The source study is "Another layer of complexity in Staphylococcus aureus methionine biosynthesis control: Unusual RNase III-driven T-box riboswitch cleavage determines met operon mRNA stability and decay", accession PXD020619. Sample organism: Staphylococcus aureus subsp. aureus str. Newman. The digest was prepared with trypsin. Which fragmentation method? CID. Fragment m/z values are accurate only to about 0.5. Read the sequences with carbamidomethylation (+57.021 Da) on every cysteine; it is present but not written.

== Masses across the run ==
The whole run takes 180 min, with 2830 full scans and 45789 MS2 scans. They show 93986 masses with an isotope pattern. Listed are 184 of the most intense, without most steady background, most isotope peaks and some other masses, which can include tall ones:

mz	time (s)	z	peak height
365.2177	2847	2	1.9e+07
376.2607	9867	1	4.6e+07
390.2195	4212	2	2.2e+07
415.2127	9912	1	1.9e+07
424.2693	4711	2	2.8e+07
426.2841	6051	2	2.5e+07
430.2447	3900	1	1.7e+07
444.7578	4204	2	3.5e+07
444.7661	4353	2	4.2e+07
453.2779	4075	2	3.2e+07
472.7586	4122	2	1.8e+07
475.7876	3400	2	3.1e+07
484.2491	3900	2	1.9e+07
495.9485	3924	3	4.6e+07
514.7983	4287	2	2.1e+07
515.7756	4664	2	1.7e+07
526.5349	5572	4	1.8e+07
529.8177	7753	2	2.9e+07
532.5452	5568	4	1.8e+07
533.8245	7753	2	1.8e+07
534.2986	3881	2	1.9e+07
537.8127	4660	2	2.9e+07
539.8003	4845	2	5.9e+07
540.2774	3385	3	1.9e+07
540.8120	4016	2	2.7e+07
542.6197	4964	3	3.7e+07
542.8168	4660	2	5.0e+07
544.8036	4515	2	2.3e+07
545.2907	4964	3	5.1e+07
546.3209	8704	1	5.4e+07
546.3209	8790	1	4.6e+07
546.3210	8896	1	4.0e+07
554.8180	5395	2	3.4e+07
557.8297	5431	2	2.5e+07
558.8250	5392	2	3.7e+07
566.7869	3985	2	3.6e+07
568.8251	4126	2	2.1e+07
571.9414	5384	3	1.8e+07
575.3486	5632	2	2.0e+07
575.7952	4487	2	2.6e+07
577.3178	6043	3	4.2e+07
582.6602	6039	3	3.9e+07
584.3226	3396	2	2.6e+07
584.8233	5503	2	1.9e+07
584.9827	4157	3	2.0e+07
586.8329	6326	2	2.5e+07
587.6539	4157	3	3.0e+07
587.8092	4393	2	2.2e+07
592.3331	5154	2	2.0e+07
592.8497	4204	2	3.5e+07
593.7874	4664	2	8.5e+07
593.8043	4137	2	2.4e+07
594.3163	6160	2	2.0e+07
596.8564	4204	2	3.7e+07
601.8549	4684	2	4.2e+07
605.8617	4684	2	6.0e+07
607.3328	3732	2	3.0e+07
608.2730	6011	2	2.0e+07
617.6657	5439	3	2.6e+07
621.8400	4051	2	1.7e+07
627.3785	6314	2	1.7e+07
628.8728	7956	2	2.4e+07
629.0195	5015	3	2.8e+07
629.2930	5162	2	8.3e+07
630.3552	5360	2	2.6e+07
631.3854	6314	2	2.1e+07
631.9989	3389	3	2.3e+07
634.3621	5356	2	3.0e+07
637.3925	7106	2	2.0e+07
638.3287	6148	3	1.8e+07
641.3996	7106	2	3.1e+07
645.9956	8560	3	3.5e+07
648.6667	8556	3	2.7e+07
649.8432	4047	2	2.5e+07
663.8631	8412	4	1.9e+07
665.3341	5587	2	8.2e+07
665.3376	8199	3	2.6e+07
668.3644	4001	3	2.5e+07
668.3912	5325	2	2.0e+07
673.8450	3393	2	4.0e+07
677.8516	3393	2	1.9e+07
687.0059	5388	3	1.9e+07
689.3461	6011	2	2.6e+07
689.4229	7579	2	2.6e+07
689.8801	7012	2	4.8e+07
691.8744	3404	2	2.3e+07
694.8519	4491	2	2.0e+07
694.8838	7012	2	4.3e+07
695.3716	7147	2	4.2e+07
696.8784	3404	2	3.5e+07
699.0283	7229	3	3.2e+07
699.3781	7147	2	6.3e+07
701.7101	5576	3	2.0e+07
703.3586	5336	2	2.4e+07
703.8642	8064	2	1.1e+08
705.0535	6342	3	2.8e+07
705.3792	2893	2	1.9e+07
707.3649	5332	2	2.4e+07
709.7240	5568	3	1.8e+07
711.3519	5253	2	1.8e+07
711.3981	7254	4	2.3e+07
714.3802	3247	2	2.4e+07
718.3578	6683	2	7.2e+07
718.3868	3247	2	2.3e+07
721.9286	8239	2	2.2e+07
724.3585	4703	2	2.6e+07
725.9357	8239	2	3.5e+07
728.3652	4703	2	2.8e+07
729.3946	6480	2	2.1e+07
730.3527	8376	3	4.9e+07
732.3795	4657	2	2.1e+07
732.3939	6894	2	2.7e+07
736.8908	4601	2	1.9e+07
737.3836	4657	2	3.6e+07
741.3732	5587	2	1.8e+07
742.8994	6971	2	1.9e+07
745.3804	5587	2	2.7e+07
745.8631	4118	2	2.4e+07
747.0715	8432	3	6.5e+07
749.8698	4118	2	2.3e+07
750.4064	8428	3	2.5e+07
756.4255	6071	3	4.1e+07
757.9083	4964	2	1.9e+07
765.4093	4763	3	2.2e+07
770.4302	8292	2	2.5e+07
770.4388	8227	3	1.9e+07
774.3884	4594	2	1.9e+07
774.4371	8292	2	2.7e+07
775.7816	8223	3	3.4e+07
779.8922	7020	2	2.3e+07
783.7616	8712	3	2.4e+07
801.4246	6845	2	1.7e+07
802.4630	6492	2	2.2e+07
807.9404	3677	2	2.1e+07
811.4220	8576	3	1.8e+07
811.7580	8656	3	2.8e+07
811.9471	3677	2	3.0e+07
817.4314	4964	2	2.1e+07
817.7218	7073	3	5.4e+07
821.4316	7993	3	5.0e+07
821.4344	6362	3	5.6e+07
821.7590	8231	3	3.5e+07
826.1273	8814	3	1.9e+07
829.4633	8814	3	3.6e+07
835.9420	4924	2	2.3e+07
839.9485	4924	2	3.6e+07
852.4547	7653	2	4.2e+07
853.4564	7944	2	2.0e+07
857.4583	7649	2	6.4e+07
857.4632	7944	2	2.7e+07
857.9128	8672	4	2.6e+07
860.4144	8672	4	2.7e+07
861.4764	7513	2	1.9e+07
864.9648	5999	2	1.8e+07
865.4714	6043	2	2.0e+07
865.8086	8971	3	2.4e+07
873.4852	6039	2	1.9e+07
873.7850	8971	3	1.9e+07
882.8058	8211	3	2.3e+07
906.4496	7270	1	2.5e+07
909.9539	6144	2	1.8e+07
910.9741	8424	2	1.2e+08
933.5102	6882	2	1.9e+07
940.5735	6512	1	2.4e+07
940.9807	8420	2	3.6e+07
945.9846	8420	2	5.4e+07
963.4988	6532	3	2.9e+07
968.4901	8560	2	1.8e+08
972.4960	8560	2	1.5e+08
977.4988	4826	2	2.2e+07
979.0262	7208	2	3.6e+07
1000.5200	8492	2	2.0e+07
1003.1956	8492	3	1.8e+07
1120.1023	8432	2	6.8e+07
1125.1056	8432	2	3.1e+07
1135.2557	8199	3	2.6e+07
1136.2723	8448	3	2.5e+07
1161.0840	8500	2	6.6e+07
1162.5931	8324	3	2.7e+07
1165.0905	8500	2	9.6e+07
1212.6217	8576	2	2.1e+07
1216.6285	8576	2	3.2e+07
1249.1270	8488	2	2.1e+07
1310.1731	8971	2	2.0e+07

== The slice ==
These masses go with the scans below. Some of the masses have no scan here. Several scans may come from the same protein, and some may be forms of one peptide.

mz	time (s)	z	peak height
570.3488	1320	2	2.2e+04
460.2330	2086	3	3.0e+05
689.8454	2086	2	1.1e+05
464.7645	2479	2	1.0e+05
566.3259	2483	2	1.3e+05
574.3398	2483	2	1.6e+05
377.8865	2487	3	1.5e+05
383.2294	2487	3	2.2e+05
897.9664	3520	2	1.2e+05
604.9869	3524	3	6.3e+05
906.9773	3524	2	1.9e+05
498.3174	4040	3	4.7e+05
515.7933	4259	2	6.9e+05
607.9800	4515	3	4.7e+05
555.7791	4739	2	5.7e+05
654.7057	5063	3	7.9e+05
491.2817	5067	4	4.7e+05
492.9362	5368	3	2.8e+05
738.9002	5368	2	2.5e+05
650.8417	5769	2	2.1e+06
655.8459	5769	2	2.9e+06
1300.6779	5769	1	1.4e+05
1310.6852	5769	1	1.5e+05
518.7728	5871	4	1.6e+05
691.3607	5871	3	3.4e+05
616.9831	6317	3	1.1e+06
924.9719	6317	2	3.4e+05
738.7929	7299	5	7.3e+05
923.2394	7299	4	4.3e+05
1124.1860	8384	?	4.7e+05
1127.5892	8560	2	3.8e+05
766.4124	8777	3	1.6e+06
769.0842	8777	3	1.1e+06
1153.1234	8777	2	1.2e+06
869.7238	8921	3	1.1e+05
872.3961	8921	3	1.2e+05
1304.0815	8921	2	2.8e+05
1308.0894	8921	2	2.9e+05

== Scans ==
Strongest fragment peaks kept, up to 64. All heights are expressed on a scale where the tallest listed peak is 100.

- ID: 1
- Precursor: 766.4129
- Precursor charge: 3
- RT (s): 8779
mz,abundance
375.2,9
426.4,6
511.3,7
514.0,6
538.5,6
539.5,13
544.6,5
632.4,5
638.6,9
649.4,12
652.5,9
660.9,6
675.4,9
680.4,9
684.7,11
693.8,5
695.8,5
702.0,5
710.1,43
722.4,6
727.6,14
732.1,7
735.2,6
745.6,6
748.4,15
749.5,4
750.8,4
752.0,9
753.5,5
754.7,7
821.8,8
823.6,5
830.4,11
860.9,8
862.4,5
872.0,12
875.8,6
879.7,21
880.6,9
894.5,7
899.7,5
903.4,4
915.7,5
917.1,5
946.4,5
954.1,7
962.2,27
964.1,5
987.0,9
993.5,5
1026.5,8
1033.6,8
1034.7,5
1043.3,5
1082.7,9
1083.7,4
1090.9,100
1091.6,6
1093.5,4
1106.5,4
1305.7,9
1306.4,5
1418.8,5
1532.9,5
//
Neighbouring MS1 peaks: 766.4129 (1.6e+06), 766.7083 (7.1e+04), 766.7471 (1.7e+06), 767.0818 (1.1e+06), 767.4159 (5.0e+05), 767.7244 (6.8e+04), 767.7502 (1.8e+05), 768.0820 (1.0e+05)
Fragment ions: 375.2 y3+ | 538.5 y4+ | 539.5 b5+ | 638.6 b6+ | 652.5 y5+ | 710.1 b12++ | 748.4 y6-H2O+ | 823.6 b14++ | 830.4 y13++ | 879.7 y7+ | 899.7 b8+ | 962.2 b16++ | 1026.5 b17++ | 1043.3 y17++ | 1090.9 b18++ | 1106.5 y9+ | 1305.7 b11+ | 1418.8 b12+
Proposed peptide: VLINVVNFYENLLNNYKEV (secure, 99%)

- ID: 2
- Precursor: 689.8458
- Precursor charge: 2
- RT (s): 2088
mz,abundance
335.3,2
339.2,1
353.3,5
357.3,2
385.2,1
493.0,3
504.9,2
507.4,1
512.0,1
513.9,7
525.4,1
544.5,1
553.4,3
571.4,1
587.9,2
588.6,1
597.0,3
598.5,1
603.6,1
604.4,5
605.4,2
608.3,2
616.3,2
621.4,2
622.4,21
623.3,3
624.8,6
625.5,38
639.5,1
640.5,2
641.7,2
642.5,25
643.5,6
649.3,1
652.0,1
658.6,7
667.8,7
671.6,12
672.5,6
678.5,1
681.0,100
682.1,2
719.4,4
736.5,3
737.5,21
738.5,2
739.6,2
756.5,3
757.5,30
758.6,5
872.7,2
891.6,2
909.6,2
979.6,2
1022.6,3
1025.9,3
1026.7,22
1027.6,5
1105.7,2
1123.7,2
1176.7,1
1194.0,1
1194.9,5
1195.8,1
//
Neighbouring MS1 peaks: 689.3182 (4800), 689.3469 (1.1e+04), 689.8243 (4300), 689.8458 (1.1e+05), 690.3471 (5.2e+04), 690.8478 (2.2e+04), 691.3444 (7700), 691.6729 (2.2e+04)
Fragment ions: 353.3 b3+ | 357.3 y3+ | 504.9 y10-H2O++ | 513.9 y10++ | 597.0 y11++ | 604.4 b6-H2O+ | 622.4 b6+ | 623.3 b6+ isotope | 625.5 y12++ | 642.5 y6+ | 643.5 y6+ isotope | 681.0 precursor-H2O++ | 719.4 b7-H2O+ | 737.5 b7+ | 738.5 b7+ isotope | 757.5 y7+ | 758.6 y7+ isotope | 1022.6 b10+ | 1026.7 y10+ | 1027.6 y10+ isotope
Proposed peptide: EGR[Label:13C(6)15N(4)]PGDDATLTAR[Label:13C(6)15N(4)] (secure, 99%)

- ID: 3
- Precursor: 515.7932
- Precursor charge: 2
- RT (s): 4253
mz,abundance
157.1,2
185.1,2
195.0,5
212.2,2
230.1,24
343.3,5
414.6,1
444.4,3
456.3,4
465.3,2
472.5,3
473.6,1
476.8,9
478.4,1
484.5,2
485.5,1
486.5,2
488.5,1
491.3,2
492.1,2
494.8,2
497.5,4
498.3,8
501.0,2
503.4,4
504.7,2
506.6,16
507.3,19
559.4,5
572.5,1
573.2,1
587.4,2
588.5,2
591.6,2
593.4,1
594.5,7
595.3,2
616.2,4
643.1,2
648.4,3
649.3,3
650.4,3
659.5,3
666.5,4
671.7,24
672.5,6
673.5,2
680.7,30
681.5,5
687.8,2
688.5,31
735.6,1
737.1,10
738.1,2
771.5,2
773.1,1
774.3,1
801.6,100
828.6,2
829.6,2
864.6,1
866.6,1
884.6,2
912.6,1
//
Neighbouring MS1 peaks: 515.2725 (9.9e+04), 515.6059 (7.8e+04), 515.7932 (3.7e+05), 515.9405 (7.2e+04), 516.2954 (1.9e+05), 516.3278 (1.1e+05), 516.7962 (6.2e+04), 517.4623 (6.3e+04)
Fragment ions: 230.1 b2+ | 343.3 b3+ | 456.3 y8-H2O++ | 472.5 b4+ | 506.6 precursor-H2O++ | 688.5 y6+ | 801.6 y7+ | 884.6 b8+
Proposed peptide: TQIEDALIK (secure, 99%)

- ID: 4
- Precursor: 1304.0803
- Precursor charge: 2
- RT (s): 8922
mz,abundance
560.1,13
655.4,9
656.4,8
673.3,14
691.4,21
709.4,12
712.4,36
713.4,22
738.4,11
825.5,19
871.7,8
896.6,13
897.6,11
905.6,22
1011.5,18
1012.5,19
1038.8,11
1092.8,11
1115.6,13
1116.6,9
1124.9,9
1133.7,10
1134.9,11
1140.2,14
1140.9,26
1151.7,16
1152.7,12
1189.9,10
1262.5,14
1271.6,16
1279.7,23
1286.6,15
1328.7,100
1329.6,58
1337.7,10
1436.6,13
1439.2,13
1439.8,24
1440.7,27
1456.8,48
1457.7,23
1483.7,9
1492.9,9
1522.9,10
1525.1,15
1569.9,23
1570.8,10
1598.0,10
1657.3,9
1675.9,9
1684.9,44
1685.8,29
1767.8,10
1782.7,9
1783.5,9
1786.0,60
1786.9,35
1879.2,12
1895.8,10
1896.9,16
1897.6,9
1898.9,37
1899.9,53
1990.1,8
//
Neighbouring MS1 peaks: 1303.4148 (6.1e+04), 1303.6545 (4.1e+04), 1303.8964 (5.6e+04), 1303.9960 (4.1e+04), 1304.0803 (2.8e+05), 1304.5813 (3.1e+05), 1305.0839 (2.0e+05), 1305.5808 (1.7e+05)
Fragment ions: 655.4 y5+ | 691.4 b6-H2O+ | 709.4 b6+ | 712.4 y6+ | 713.4 y6+ isotope | 825.5 y7+ | 896.6 y8+ | 905.6 b8-H2O+ | 1011.5 y9+ | 1133.7 b10-H2O+ | 1151.7 b10+ | 1152.7 b10+ isotope | 1271.6 y11+ | 1279.7 b11+ | 1328.7 y12+ | 1329.6 y12+ isotope | 1439.8 a13+ or y13-NH3+ | 1456.8 y13+ | 1457.7 y13+ isotope | 1569.9 y14+ | 1570.8 y14+ isotope | 1684.9 y15+ | 1685.8 y15+ isotope | 1786.0 y16+ | 1786.9 y16+ isotope | 1898.9 y17+ | 1899.9 y17+ isotope
Proposed peptide: EDSYTILTDIQGMEDALGDMDFK (secure, 99%)

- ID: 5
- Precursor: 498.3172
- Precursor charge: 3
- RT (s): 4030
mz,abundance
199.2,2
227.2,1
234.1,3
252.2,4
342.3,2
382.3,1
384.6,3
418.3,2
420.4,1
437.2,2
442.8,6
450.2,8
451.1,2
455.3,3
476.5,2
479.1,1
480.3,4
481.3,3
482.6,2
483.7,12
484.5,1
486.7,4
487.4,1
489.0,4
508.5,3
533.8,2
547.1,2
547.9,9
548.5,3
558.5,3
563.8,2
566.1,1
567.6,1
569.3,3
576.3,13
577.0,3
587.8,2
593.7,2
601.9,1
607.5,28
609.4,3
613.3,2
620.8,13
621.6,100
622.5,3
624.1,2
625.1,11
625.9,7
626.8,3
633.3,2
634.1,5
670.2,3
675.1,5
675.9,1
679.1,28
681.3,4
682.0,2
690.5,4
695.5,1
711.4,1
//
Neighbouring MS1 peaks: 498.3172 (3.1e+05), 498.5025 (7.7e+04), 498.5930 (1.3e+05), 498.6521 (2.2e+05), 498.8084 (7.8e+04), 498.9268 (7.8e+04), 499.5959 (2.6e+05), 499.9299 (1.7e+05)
Fragment ions: 252.2 y2+ | 342.3 b3+ | 442.8 b7++ | 508.5 b4+ | 547.9 b9++ | 576.3 y9++ | 609.4 y5+ | 621.6 b10++ | 625.1 y10-H2O++ | 634.1 y10++
Proposed peptide: LIDR[Label:13C(6)15N(4)]PIR[Label:13C(6)15N(4)]PLFPK[Label:13C(6)15N(2)] (secure, 99%)

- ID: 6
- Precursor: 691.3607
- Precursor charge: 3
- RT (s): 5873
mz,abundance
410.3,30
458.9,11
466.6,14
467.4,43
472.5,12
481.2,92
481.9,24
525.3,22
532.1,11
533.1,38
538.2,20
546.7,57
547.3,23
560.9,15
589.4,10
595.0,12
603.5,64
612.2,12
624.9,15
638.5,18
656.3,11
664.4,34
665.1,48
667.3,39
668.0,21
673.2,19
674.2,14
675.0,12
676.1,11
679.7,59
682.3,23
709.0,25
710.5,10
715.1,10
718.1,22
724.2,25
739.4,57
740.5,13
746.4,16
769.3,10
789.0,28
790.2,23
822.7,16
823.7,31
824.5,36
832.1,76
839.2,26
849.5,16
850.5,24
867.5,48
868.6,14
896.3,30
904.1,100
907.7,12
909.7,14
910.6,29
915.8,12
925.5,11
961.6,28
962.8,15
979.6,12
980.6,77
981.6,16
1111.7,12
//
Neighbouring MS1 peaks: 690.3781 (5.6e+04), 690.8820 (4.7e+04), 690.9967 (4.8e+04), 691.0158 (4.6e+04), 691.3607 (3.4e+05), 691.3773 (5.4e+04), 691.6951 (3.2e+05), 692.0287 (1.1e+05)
Fragment ions: 410.3 y3+ | 481.2 b8++ | 525.3 y4+ | 546.7 b9++ | 603.5 b10++ | 624.9 y10++ | 638.5 y5+ | 667.3 b11++ | 710.5 b6+ | 718.1 b12++ | 739.4 y6+ | 740.5 y6+ isotope | 824.5 b7+ | 832.1 b14++ | 849.5 y7-H2O+ | 850.5 y7-NH3+ | 867.5 y7+ | 896.3 b15++ | 961.6 b8+ | 980.6 y8+ | 981.6 y8+ isotope | 1111.7 y9+
Proposed peptide: GR[Label:13C(6)15N(4)]LEIMNHMLQTIDQPR[Label:13C(6)15N(4)] (secure, 99%)

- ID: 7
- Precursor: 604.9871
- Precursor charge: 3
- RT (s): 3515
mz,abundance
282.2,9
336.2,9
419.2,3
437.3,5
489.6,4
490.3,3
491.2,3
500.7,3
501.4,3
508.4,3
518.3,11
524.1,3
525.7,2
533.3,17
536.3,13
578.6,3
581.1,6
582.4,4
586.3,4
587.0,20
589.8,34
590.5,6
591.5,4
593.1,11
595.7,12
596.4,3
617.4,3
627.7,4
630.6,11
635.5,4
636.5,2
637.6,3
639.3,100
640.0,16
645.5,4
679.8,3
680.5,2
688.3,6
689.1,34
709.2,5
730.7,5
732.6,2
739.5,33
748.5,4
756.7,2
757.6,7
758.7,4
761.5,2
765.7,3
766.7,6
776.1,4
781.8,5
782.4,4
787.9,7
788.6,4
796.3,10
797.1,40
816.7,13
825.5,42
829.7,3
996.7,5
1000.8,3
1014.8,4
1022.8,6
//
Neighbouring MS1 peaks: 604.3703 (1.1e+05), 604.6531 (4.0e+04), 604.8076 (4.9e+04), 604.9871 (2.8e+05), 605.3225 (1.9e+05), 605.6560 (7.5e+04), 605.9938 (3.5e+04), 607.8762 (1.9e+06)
Fragment ions: 282.2 y2+ | 336.2 b3+ | 419.2 b4-H2O+ | 437.3 b4+ | 518.3 b5-H2O+ | 533.3 y10++ | 536.3 b5+ | 589.8 y11++ | 630.6 y12-H2O++ | 639.3 y12++ | 689.1 y13++ | 739.5 y14++ | 748.5 b7+ | 797.1 y15++ | 816.7 y16-H2O++ | 825.5 y16++
Proposed peptide: YGDTVVLSTATASK[Label:13C(6)15N(2)]EPR[Label:13C(6)15N(4)] (secure, 99%)

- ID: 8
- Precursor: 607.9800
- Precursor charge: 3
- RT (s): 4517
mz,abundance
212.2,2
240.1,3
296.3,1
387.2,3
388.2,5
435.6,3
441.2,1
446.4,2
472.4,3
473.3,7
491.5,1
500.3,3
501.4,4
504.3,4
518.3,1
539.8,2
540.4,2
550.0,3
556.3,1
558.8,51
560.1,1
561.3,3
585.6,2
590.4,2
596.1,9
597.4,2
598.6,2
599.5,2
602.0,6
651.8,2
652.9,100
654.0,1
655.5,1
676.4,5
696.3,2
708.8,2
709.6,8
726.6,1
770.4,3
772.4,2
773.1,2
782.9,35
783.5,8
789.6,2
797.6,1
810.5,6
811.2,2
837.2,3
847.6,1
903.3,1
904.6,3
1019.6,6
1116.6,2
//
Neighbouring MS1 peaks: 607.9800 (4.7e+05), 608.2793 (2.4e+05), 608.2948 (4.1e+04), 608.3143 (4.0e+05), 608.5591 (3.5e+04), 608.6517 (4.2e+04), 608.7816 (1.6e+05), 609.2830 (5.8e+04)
Fragment ions: 240.1 b2-H2O+ | 387.2 b3-H2O+ | 388.2 b3-NH3+ | 500.3 b4-H2O+ | 501.4 b4-NH3+ | 504.3 y8++ | 539.8 b9-H2O++ | 596.1 y10-NH3++ | 652.9 y11++ | 709.6 y12++ | 782.9 y13++ | 810.5 b14-H2O++
Proposed peptide: QEFIPAER[Label:13C(6)15N(4)]DEALVER[Label:13C(6)15N(4)] (secure, 99%)

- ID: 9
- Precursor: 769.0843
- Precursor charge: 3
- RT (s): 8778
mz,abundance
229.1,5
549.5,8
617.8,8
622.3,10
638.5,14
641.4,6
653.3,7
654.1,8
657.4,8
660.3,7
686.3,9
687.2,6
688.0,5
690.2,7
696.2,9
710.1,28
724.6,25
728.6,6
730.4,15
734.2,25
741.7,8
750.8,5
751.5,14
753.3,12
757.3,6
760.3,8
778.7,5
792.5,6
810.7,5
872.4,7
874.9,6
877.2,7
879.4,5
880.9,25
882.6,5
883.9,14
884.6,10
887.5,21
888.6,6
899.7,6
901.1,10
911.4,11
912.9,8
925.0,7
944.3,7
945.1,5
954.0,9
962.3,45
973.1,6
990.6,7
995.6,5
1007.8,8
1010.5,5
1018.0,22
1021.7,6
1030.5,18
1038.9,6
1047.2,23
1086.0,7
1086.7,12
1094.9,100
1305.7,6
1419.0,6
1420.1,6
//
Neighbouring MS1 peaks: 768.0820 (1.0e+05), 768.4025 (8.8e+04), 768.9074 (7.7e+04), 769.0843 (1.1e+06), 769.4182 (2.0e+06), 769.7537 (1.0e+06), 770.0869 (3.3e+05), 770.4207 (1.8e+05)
Compared with scan 1, this peptide measures about 8.01 Da heavier. The peaks in common include that scan's b6+, b11+, b12++ and b16++. Shifted by that mass, divided by the ion's charge: scan 1's b17++ to 1030.5, b18++ to 1094.9, y5+ to 660.3, y7+ to 887.5, y17++ to 1047.2.
Fragment ions: 229.1 y2-H2O+ | 622.3 y10++ | 638.5 b6+ | 653.3 b11++ | 660.3 y5+ | 710.1 b12++ | 874.9 y14-H2O++ | 880.9 b15++ | 882.6 b8-NH3+ | 883.9 y14++ | 887.5 y7+ | 888.6 y7+ isotope | 962.3 b16++ | 990.6 y16++ | 1030.5 b17++ | 1047.2 y17++ | 1094.9 b18++ | 1305.7 b11+
Proposed peptide: VLINVVNFYENLLNNYK[Label:13C(6)15N(2)]EV (secure, 99%)

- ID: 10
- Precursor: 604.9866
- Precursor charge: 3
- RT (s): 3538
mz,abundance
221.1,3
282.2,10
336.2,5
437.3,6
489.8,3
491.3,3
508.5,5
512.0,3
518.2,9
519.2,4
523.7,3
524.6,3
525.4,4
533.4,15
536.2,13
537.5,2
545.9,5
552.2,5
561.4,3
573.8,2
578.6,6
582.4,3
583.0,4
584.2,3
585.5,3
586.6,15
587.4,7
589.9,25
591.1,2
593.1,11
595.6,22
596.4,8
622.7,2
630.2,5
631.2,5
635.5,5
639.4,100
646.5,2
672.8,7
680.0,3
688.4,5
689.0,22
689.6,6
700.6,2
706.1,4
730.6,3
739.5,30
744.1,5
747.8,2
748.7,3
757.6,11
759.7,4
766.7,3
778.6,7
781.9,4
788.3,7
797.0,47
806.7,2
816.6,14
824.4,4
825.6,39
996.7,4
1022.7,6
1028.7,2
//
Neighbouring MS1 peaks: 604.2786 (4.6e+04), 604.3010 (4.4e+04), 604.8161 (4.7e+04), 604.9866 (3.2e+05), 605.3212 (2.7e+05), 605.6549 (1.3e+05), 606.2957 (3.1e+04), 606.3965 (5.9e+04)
Same precursor as scan 7 and at about the same time. Recurring here: scan 7's y2+, y10++, y11++, y12++, y13++, y14++, y15++ and y16++.
Fragment ions: 221.1 b2+ | 282.2 y2+ | 336.2 b3+ | 437.3 b4+ | 489.8 y9++ | 518.2 b5-H2O+ | 519.2 b5-H2O+ isotope | 533.4 y10++ | 536.2 b5+ | 589.9 y11++ | 639.4 y12++ | 689.0 y13++ | 739.5 y14++ | 757.6 b15-H2O++ | 797.0 y15++ | 816.6 y16-H2O++ | 825.6 y16++
Proposed peptide: YGDTVVLSTATASK[Label:13C(6)15N(2)]EPR[Label:13C(6)15N(4)] (secure, 99%)

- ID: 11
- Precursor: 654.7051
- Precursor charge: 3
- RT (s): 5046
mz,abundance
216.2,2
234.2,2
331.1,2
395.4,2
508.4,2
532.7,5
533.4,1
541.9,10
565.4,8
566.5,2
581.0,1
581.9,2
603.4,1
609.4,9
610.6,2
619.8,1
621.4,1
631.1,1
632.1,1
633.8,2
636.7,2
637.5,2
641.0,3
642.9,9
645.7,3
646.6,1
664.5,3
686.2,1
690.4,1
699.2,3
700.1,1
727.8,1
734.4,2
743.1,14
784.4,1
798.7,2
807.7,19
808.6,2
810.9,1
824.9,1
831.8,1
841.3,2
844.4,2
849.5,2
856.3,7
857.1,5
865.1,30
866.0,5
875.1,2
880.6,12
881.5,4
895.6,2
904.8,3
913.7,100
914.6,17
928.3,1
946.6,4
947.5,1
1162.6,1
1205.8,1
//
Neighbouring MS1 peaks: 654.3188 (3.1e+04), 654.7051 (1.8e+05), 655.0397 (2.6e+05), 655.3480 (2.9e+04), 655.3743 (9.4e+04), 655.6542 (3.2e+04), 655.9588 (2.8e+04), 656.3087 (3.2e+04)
Fragment ions: 331.1 b3-H2O+ | 541.9 b9++ | 565.4 y5+ | 566.5 y5+ isotope | 609.4 y16+++ | 641.0 b11-H2O++ | 664.5 y6+ | 743.1 y13++ | 798.7 y14-H2O++ | 807.7 y14++ | 865.1 y15++ | 880.6 y8+ | 881.5 y8+ isotope | 913.7 y16++
Proposed peptide: K[Label:13C(6)15N(2)]PDEIR[Label:13C(6)15N(4)]PLDSEVGILPR[Label:13C(6)15N(4)] (secure, 99%)

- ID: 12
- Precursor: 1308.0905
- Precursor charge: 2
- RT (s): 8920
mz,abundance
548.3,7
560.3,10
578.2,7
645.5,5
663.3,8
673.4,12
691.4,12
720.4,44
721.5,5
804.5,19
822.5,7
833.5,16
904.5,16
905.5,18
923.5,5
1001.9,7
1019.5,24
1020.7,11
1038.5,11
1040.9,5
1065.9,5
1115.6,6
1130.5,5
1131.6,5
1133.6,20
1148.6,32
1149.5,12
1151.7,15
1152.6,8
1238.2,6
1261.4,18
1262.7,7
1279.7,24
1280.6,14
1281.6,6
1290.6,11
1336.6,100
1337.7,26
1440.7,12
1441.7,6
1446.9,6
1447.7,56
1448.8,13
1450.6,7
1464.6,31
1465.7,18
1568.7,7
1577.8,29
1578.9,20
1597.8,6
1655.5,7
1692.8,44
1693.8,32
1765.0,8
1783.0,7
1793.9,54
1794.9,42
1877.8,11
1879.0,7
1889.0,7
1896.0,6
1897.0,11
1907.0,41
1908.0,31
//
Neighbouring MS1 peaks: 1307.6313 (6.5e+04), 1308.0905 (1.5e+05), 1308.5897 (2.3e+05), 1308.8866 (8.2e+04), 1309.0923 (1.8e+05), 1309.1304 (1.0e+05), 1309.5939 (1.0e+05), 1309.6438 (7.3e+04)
Against scan 4, this peptide measures about 8.02 Da heavier. Shared peaks include scan 4's b10+. Moved by the same mass: scan 4's y5+ to 663.3, y6+ to 720.4, y7+ to 833.5, y8+ to 904.5, y9+ to 1019.5.
Fragment ions: 548.3 y4+ | 578.2 b5-H2O+ | 645.5 y5-H2O+ | 663.3 y5+ | 691.4 b6-H2O+ | 720.4 y6+ | 721.5 y6+ isotope | 804.5 b7-H2O+ | 822.5 b7+ | 833.5 y7+ | 904.5 y8+ | 905.5 b8-H2O+ | 923.5 b8+ | 1019.5 y9+ | 1038.5 b9+ | 1130.5 y10-H2O+ | 1133.6 b10-H2O+ | 1148.6 y10+ | 1149.5 y10+ isotope | 1151.7 b10+ | 1152.6 b10+ isotope | 1279.7 b11+ or y11+ | 1336.6 y12+ | 1337.7 y12+ isotope | 1450.6 b13-NH3+ | 1464.6 y13+ | 1465.7 y13+ isotope | 1568.7 a14+ | 1577.8 y14+ | 1578.9 y14+ isotope | 1692.8 y15+ | 1693.8 y15+ isotope | 1783.0 b16+ | 1793.9 y16+ | 1794.9 y16+ isotope | 1877.8 b17-H2O+ | 1889.0 y17-H2O+ | 1896.0 b17+ | 1907.0 y17+ | 1908.0 y17+ isotope
Proposed peptide: EDSYTILTDIQGMEDALGDMDFK[Label:13C(6)15N(2)] (secure, 99%)

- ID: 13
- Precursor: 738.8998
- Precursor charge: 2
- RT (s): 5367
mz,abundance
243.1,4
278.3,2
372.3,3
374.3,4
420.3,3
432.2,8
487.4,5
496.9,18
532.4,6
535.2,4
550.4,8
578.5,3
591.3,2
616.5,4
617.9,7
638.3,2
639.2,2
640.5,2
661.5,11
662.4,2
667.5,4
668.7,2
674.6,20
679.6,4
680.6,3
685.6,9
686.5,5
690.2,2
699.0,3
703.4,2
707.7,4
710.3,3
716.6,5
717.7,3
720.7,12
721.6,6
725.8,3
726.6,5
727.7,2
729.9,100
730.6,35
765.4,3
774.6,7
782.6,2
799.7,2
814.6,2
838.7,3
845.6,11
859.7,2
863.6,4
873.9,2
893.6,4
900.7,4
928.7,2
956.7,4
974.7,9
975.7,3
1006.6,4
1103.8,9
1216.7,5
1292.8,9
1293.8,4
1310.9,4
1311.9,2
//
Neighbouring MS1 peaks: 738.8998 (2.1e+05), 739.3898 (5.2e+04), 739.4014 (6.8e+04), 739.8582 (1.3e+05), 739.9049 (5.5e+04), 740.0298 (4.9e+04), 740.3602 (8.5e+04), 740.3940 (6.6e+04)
Fragment ions: 243.1 b2+ | 432.2 y7++ | 496.9 y8++ | 532.4 y4-H2O+ | 550.4 y4+ | 661.5 y5-H2O+ | 667.5 b6-H2O+ | 674.6 y11++ | 679.6 y5+ | 685.6 b6+ | 686.5 b6+ isotope | 729.9 precursor-H2O++ | 774.6 y6-H2O+ | 845.6 y7-H2O+ | 863.6 y7+ | 974.7 y8-H2O+ | 1103.8 y9-H2O+ | 1216.7 y10-H2O+ | 1292.8 b11+ | 1293.8 b11+ isotope
Proposed peptide: EIIEEALEQAR[Label:13C(6)15N(4)]R[Label:13C(6)15N(4)] (secure, 99%)

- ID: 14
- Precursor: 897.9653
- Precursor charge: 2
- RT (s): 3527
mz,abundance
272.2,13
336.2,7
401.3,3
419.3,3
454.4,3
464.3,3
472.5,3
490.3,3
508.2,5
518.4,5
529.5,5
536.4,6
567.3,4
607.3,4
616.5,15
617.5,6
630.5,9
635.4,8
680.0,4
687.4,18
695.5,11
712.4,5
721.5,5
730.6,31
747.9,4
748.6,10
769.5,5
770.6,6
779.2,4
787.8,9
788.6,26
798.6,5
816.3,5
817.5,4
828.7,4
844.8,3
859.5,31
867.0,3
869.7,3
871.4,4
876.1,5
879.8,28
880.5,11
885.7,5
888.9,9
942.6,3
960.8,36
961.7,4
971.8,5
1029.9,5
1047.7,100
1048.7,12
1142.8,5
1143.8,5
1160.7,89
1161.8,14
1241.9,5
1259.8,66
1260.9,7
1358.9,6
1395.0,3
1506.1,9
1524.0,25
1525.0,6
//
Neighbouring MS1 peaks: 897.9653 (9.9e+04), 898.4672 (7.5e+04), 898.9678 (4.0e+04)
Against scan 10, this peptide measures about 18.02 Da lighter. Recurring here: scan 10's b3+ and b5+. Shifted by that mass, divided by the ion's charge: scan 10's y12++ to 630.5, y13++ to 680.0.
Fragment ions: 272.2 y2+ | 336.2 b3+ | 401.3 y3+ | 419.3 b4-H2O+ | 508.2 a5+ | 518.4 b5-H2O+ | 529.5 y4+ | 536.4 b5+ | 607.3 a6+ | 616.5 y5+ | 630.5 y12++ | 635.4 b6+ | 680.0 y13++ | 687.4 y6+ | 730.6 y14++ or b7-H2O+ | 748.6 b7+ | 770.6 y7-H2O+ | 788.6 y7+ | 859.5 y8+ | 888.9 precursor-H2O++ | 942.6 y9-H2O+ | 960.8 y9+ | 961.7 y9+ isotope | 1047.7 y10+ | 1048.7 y10+ isotope | 1142.8 y11-H2O+ | 1143.8 y11-NH3+ | 1160.7 y11+ | 1241.9 y12-H2O+ | 1259.8 y12+ | 1260.9 y12+ isotope | 1358.9 y13+ | 1395.0 b14+ | 1506.1 b15-H2O+ | 1524.0 b15+ | 1525.0 b15+ isotope
Proposed peptide: YGDTVVLSTATASKEPR (secure, 99%)

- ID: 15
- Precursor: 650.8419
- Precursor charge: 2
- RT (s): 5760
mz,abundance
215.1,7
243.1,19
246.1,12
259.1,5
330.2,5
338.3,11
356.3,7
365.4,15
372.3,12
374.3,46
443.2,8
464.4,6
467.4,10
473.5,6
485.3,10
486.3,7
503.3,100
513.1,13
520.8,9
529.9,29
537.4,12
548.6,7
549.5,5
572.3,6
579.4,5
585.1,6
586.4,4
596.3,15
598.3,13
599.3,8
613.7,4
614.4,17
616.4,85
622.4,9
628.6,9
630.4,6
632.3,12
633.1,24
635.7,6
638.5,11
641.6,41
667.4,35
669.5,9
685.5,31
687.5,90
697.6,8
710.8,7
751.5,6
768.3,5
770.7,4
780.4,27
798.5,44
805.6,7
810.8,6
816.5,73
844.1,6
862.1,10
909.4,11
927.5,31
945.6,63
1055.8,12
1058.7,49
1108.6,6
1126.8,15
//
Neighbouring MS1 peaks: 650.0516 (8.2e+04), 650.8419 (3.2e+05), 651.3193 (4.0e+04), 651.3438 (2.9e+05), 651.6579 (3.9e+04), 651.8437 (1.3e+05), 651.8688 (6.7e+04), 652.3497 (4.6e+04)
Compared with scan 13, the neutral mass is about 176.12 Da lighter. Recurring here: that scan's b2+ and b6+. Shifted by that mass: that scan's y4+ to 374.3 (y3+ here), y5+ to 503.3 (y4+ here), y7+ to 687.5 (y6+ here).
Fragment ions: 215.1 a2+ | 243.1 b2+ | 246.1 y2+ | 338.3 b3-H2O+ | 374.3 y3+ | 467.4 b4-H2O+ | 473.5 y8++ | 485.3 b4+ | 503.3 y4+ | 520.8 y9-H2O++ | 529.9 y9++ | 596.3 b5-H2O+ | 614.4 b5+ | 616.4 y5+ | 641.6 precursor-H2O++ | 667.4 b6-H2O+ | 669.5 y6-H2O+ | 685.5 b6+ | 687.5 y6+ | 798.5 b7+ | 816.5 y7+ | 927.5 b8+ | 945.6 y8+ | 1055.8 b9+ | 1058.7 y9+ | 1108.6 b10-H2O+
Proposed peptide: EIIEEALEQAR (secure, 99%)

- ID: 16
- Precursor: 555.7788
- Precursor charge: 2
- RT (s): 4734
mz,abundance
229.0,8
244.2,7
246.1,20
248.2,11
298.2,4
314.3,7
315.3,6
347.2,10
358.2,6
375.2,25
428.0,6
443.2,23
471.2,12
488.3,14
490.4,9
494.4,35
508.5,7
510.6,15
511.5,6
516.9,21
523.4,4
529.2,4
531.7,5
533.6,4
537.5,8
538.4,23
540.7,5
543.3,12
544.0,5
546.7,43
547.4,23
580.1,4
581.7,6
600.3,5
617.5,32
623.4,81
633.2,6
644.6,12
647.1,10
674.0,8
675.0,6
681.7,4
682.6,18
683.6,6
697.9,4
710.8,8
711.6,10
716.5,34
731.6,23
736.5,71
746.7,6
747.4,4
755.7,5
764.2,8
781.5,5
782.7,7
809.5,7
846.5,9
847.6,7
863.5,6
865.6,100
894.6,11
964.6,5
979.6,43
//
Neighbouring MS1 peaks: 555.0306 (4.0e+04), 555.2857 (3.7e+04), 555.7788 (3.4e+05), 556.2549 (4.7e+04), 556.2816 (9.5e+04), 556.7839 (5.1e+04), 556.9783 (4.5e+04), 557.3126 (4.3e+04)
Fragment ions: 229.0 b2-NH3+ | 246.1 b2+ | 248.2 y2+ | 347.2 a3+ or y3+ | 358.2 b3-NH3+ | 375.2 b3+ | 471.2 b4-NH3+ | 488.3 b4+ | 490.4 y8++ | 494.4 y4+ | 546.7 precursor-H2O++ | 600.3 b5-NH3+ | 617.5 b5+ | 623.4 y5+ | 736.5 y6+ | 846.5 b7-NH3+ | 863.5 b7+ | 865.6 y7+ | 964.6 b8+ | 979.6 y8+
Proposed peptide: MNELEFVTK (secure, 99%)

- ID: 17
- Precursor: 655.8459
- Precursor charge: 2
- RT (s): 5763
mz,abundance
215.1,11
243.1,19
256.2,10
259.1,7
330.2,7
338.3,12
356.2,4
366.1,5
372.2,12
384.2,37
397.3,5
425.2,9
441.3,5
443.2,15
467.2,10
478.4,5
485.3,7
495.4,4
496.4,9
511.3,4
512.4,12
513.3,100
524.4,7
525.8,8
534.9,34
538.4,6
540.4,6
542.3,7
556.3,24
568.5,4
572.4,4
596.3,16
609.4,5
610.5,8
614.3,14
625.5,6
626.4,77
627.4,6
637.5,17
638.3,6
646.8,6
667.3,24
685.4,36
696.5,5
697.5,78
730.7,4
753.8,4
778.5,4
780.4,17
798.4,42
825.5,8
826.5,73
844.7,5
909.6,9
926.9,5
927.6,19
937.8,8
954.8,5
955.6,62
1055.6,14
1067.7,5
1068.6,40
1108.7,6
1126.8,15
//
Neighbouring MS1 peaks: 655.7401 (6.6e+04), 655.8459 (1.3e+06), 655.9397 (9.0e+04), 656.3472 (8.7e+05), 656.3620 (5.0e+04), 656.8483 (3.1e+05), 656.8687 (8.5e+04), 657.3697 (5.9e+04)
Relative to scan 15, the neutral mass is about 10.01 Da heavier. Shared peaks include scan 15's b2+, b4+, b5+, b6+, b7+, b8+ and b9+. Shifted by that mass: scan 15's y2+ to 256.2, y3+ to 384.2, y4+ to 513.3, y5+ to 626.4, y6+ to 697.5.
Fragment ions: 215.1 a2+ | 243.1 b2+ | 256.2 y2+ | 338.3 b3-H2O+ | 356.2 b3+ | 384.2 y3+ | 467.2 b4-H2O+ | 478.4 y8++ | 485.3 b4+ | 496.4 y4-NH3+ | 513.3 y4+ | 525.8 y9-H2O++ | 534.9 y9++ | 596.3 b5-H2O+ | 609.4 y5-NH3+ | 614.3 b5+ | 626.4 y5+ | 627.4 y5+ isotope | 667.3 b6-H2O+ | 685.4 b6+ | 697.5 y6+ | 780.4 b7-H2O+ | 798.4 b7+ | 826.5 y7+ | 927.6 b8+ | 955.6 y8+ | 1055.6 b9+ | 1068.6 y9+ | 1108.7 b10-H2O+
Proposed peptide: EIIEEALEQAR[Label:13C(6)15N(4)] (secure, 99%)

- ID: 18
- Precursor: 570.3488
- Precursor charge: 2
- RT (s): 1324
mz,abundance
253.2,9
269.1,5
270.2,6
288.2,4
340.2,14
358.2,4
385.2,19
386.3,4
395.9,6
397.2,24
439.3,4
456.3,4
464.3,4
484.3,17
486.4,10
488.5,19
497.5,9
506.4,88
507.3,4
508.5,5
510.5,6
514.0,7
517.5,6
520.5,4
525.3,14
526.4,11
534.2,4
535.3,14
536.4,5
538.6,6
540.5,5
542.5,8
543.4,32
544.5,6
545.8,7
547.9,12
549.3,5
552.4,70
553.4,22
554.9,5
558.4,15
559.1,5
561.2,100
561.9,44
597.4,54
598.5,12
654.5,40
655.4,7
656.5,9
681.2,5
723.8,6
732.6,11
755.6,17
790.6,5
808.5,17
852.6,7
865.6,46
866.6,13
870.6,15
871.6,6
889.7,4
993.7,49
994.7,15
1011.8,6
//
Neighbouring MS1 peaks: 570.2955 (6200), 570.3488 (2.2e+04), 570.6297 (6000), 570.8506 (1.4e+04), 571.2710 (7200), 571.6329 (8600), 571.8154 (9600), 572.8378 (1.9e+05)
Fragment ions: 253.2 b2-NH3+ | 270.2 b2+ | 385.2 b3+ | 386.3 b3+ isotope | 456.3 a4+ | 484.3 b4+ | 486.4 y5+ | 497.5 b10++ | 514.0 y10++ | 543.4 y6+ | 544.5 y6+ isotope | 561.2 precursor-H2O++ | 597.4 b5+ | 598.5 b5+ isotope | 654.5 b6+ | 655.4 b6+ isotope | 656.5 y7+ | 755.6 y8+ | 790.6 b8-H2O+ | 808.5 b8+ | 852.6 y9-H2O+ | 865.6 b9+ | 866.6 b9+ isotope | 870.6 y9+ | 871.6 y9+ isotope | 993.7 b10+ | 994.7 b10+ isotope
Proposed peptide: IRDVIGPGGKK (secure, 99%)

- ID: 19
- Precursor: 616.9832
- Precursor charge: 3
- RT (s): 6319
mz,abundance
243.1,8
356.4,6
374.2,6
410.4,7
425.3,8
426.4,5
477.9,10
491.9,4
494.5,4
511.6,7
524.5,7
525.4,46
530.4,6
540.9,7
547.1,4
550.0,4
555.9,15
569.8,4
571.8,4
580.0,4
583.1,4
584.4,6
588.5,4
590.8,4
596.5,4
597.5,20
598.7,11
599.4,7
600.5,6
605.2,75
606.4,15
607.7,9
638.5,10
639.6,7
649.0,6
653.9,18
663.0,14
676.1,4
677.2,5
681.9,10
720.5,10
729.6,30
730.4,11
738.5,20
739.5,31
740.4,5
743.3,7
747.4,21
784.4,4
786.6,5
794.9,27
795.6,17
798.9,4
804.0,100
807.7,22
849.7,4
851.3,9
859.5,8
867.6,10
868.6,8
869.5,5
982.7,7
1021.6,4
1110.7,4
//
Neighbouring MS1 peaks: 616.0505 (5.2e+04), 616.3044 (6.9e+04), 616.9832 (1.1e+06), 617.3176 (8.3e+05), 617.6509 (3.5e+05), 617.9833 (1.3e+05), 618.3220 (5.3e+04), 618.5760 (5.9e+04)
Compared with scan 6, this peptide measures about 223.13 Da lighter. The peaks in common include that scan's y3+, y4+, y5+, y6+ and y7+. Moved by the same mass, divided by the ion's charge: that scan's b8+ to 738.5 (b6+ here), b10++ to 491.9 (b8++ here), b11++ to 555.9 (b9++ here), b15++ to 784.4 (b13++ here).
Fragment ions: 243.1 b2+ | 356.4 b3+ | 410.4 y3+ | 491.9 b8++ | 525.4 y4+ | 555.9 b9++ | 584.4 b5-NH3+ | 597.5 b10-H2O++ | 638.5 y5+ | 653.9 b11-H2O++ | 663.0 b11++ | 681.9 y11++ | 720.5 b12++ or b6-H2O+ | 738.5 b6+ | 739.5 y6+ | 740.4 y6+ isotope | 747.4 y12++ | 784.4 b13++ | 804.0 y13++ | 867.6 y7+ | 982.7 b8+ | 1110.7 b9+
Proposed peptide: LEIMNHMLQTIDQPR[Label:13C(6)15N(4)] (secure, 99%)

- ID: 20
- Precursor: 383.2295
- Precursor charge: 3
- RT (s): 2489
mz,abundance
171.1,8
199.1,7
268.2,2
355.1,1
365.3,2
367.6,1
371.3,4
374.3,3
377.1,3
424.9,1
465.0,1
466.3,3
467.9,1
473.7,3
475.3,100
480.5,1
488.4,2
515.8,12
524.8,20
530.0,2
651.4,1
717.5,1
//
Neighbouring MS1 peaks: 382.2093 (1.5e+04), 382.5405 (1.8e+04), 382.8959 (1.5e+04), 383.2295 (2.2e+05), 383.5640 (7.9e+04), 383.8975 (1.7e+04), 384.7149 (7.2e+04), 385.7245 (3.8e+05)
Fragment ions: 171.1 a2+ | 199.1 b2+ | 466.3 y8-H2O++ | 475.3 y8++ | 515.8 y9-H2O++ | 524.8 y9++ | 717.5 y6+
Proposed peptide: VVTMTIK[Label:13C(6)15N(2)]PDK[Label:13C(6)15N(2)] (secure, 99%)

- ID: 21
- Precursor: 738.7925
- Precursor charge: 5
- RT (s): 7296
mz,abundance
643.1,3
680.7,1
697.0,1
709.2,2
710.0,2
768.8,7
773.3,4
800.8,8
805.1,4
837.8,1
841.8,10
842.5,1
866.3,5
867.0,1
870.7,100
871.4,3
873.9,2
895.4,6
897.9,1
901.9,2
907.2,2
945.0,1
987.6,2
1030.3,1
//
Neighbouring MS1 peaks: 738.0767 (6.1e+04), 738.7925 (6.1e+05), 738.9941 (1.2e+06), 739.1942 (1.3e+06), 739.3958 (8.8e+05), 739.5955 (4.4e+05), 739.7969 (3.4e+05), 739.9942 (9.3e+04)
Fragment ions: 643.1 y11++
Proposed peptide: LVDFQQQIVDHIQPVKQEFIPAERDEALVER (probable, 90%)

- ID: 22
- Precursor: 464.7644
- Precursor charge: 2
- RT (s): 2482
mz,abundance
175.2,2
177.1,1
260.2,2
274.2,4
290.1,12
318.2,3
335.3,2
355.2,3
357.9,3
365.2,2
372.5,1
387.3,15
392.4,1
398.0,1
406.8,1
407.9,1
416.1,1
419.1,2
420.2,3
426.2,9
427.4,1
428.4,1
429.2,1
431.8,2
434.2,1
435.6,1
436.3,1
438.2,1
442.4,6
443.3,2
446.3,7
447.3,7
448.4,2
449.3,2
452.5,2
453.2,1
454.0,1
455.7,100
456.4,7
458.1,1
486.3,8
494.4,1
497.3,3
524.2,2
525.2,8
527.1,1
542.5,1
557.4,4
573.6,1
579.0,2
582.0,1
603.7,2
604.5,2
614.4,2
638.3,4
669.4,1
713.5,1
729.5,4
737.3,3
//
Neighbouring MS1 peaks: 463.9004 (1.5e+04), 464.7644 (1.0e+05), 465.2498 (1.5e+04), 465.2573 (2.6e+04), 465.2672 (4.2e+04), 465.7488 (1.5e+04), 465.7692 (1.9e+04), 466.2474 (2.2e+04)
Fragment ions: 274.2 y2+ | 355.2 b4-NH3+ | 365.2 y7++ | 387.3 y3+ | 426.2 b5-NH3+ | 455.7 precursor-H2O++ | 486.3 y4+ | 525.2 b6-NH3+ | 557.4 y5+ | 638.3 b7-NH3+ | 729.5 y7+
Proposed peptide: QAN[Deamidated]GAVLVR (secure, 98%)

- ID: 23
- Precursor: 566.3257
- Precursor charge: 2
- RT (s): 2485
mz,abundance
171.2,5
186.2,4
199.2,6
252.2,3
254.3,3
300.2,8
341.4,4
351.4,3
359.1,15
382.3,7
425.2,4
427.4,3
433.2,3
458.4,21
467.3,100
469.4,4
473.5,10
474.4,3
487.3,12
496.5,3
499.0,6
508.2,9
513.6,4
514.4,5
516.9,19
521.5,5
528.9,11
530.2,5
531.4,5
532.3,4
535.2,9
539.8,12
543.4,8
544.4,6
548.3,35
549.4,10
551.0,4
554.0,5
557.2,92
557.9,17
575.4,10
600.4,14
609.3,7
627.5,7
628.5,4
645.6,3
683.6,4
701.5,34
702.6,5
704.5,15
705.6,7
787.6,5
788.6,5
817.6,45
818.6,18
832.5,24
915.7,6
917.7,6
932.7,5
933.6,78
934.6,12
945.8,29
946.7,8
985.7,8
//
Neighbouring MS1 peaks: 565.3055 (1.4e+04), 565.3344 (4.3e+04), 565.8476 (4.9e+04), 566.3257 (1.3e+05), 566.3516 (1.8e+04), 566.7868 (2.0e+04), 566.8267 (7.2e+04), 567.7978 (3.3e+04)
Compared with scan 20, this peptide measures about 16.03 Da lighter. The peaks in common include scan 20's b2+. Moved by the same mass, divided by the ion's charge: scan 20's y6+ to 701.5, y8++ to 467.3, y9++ to 516.9.
Fragment ions: 171.2 a2+ | 199.2 b2+ | 300.2 b3+ | 359.1 y3+ | 458.4 y8-H2O++ | 467.3 y8++ | 469.4 y4-H2O+ | 487.3 y4+ | 516.9 y9++ | 532.3 b5+ | 557.2 precursor-H2O++ | 600.4 y5+ | 701.5 y6+ | 702.6 y6+ isotope | 832.5 y7+ | 933.6 y8+ | 934.6 y8+ isotope | 985.7 b9+
Proposed peptide: VVTMTIKPDK (secure, 99%)

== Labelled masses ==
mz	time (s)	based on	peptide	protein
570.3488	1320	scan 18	IRDVIGPGGKK	pnp
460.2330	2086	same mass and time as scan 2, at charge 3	EGR[Label:13C(6)15N(4)]PGDDATLTAR[Label:13C(6)15N(4)]	pnp
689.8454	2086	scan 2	EGR[Label:13C(6)15N(4)]PGDDATLTAR[Label:13C(6)15N(4)]	pnp
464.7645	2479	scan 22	QAN[Deamidated]GAVLVR	pnp
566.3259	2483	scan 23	VVTMTIKPDK	pnp
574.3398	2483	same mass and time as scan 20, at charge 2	VVTMTIK[Label:13C(6)15N(2)]PDK[Label:13C(6)15N(2)]	pnp
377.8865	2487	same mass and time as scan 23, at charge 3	VVTMTIKPDK	pnp
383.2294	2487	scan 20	VVTMTIK[Label:13C(6)15N(2)]PDK[Label:13C(6)15N(2)]	pnp
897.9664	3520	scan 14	YGDTVVLSTATASKEPR	pnp
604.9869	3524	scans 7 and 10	YGDTVVLSTATASK[Label:13C(6)15N(2)]EPR[Label:13C(6)15N(4)]	pnp
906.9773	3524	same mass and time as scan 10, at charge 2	YGDTVVLSTATASK[Label:13C(6)15N(2)]EPR[Label:13C(6)15N(4)]	pnp
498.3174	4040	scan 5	LIDR[Label:13C(6)15N(4)]PIR[Label:13C(6)15N(4)]PLFPK[Label:13C(6)15N(2)]	pnp
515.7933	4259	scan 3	TQIEDALIK	SAV1398
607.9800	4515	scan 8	QEFIPAER[Label:13C(6)15N(4)]DEALVER[Label:13C(6)15N(4)]	pnp
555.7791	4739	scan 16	MNELEFVTK	SAV1398
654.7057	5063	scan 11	K[Label:13C(6)15N(2)]PDEIR[Label:13C(6)15N(4)]PLDSEVGILPR[Label:13C(6)15N(4)]	pnp
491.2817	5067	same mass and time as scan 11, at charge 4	K[Label:13C(6)15N(2)]PDEIR[Label:13C(6)15N(4)]PLDSEVGILPR[Label:13C(6)15N(4)]	pnp
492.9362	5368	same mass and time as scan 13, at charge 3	EIIEEALEQAR[Label:13C(6)15N(4)]R[Label:13C(6)15N(4)]	pnp
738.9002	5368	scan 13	EIIEEALEQAR[Label:13C(6)15N(4)]R[Label:13C(6)15N(4)]	pnp
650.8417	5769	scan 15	EIIEEALEQAR	pnp
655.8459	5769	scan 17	EIIEEALEQAR[Label:13C(6)15N(4)]	pnp
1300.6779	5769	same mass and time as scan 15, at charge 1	EIIEEALEQAR	pnp
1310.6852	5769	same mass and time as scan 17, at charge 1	EIIEEALEQAR[Label:13C(6)15N(4)]	pnp
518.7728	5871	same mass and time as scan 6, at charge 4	GR[Label:13C(6)15N(4)]LEIMNHMLQTIDQPR[Label:13C(6)15N(4)]	pnp
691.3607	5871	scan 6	GR[Label:13C(6)15N(4)]LEIMNHMLQTIDQPR[Label:13C(6)15N(4)]	pnp
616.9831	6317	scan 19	LEIMNHMLQTIDQPR[Label:13C(6)15N(4)]	pnp
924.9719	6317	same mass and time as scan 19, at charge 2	LEIMNHMLQTIDQPR[Label:13C(6)15N(4)]	pnp
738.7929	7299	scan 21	LVDFQQQIVDHIQPVKQEFIPAERDEALVER	pnp
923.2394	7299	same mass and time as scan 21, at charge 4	LVDFQQQIVDHIQPVKQEFIPAERDEALVER	pnp
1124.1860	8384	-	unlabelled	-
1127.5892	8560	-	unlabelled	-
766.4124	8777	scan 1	VLINVVNFYENLLNNYKEV	a variant or close relative of SAV1398
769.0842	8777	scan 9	VLINVVNFYENLLNNYK[Label:13C(6)15N(2)]EV	a variant or close relative of SAV1398
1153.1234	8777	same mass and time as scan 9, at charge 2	VLINVVNFYENLLNNYK[Label:13C(6)15N(2)]EV	a variant or close relative of SAV1398
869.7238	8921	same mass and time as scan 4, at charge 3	EDSYTILTDIQGMEDALGDMDFK	pnp
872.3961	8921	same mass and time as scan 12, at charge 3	EDSYTILTDIQGMEDALGDMDFK[Label:13C(6)15N(2)]	pnp
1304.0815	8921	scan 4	EDSYTILTDIQGMEDALGDMDFK	pnp
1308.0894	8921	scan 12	EDSYTILTDIQGMEDALGDMDFK[Label:13C(6)15N(2)]	pnp

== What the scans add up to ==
- Scans 1, 3, 9 and 16: 3 peptides of Uncharacterized hydrolase SAV1398 (SAV1398, Q99U87) or of its close relatives.
- Scans 2, 4, 5, 6, 7, 8, 10, 11, 12, 13, 14, 15, 17, 18, 19, 20, 21, 22 and 23: 14 peptides of Polyribonucleotide nucleotidyltransferase (pnp, A6QGH3). These scans cover residues 27-52, 81-105, 215-245, 324-340, 476-498, 521-549 and 559-579 of its 698 residues.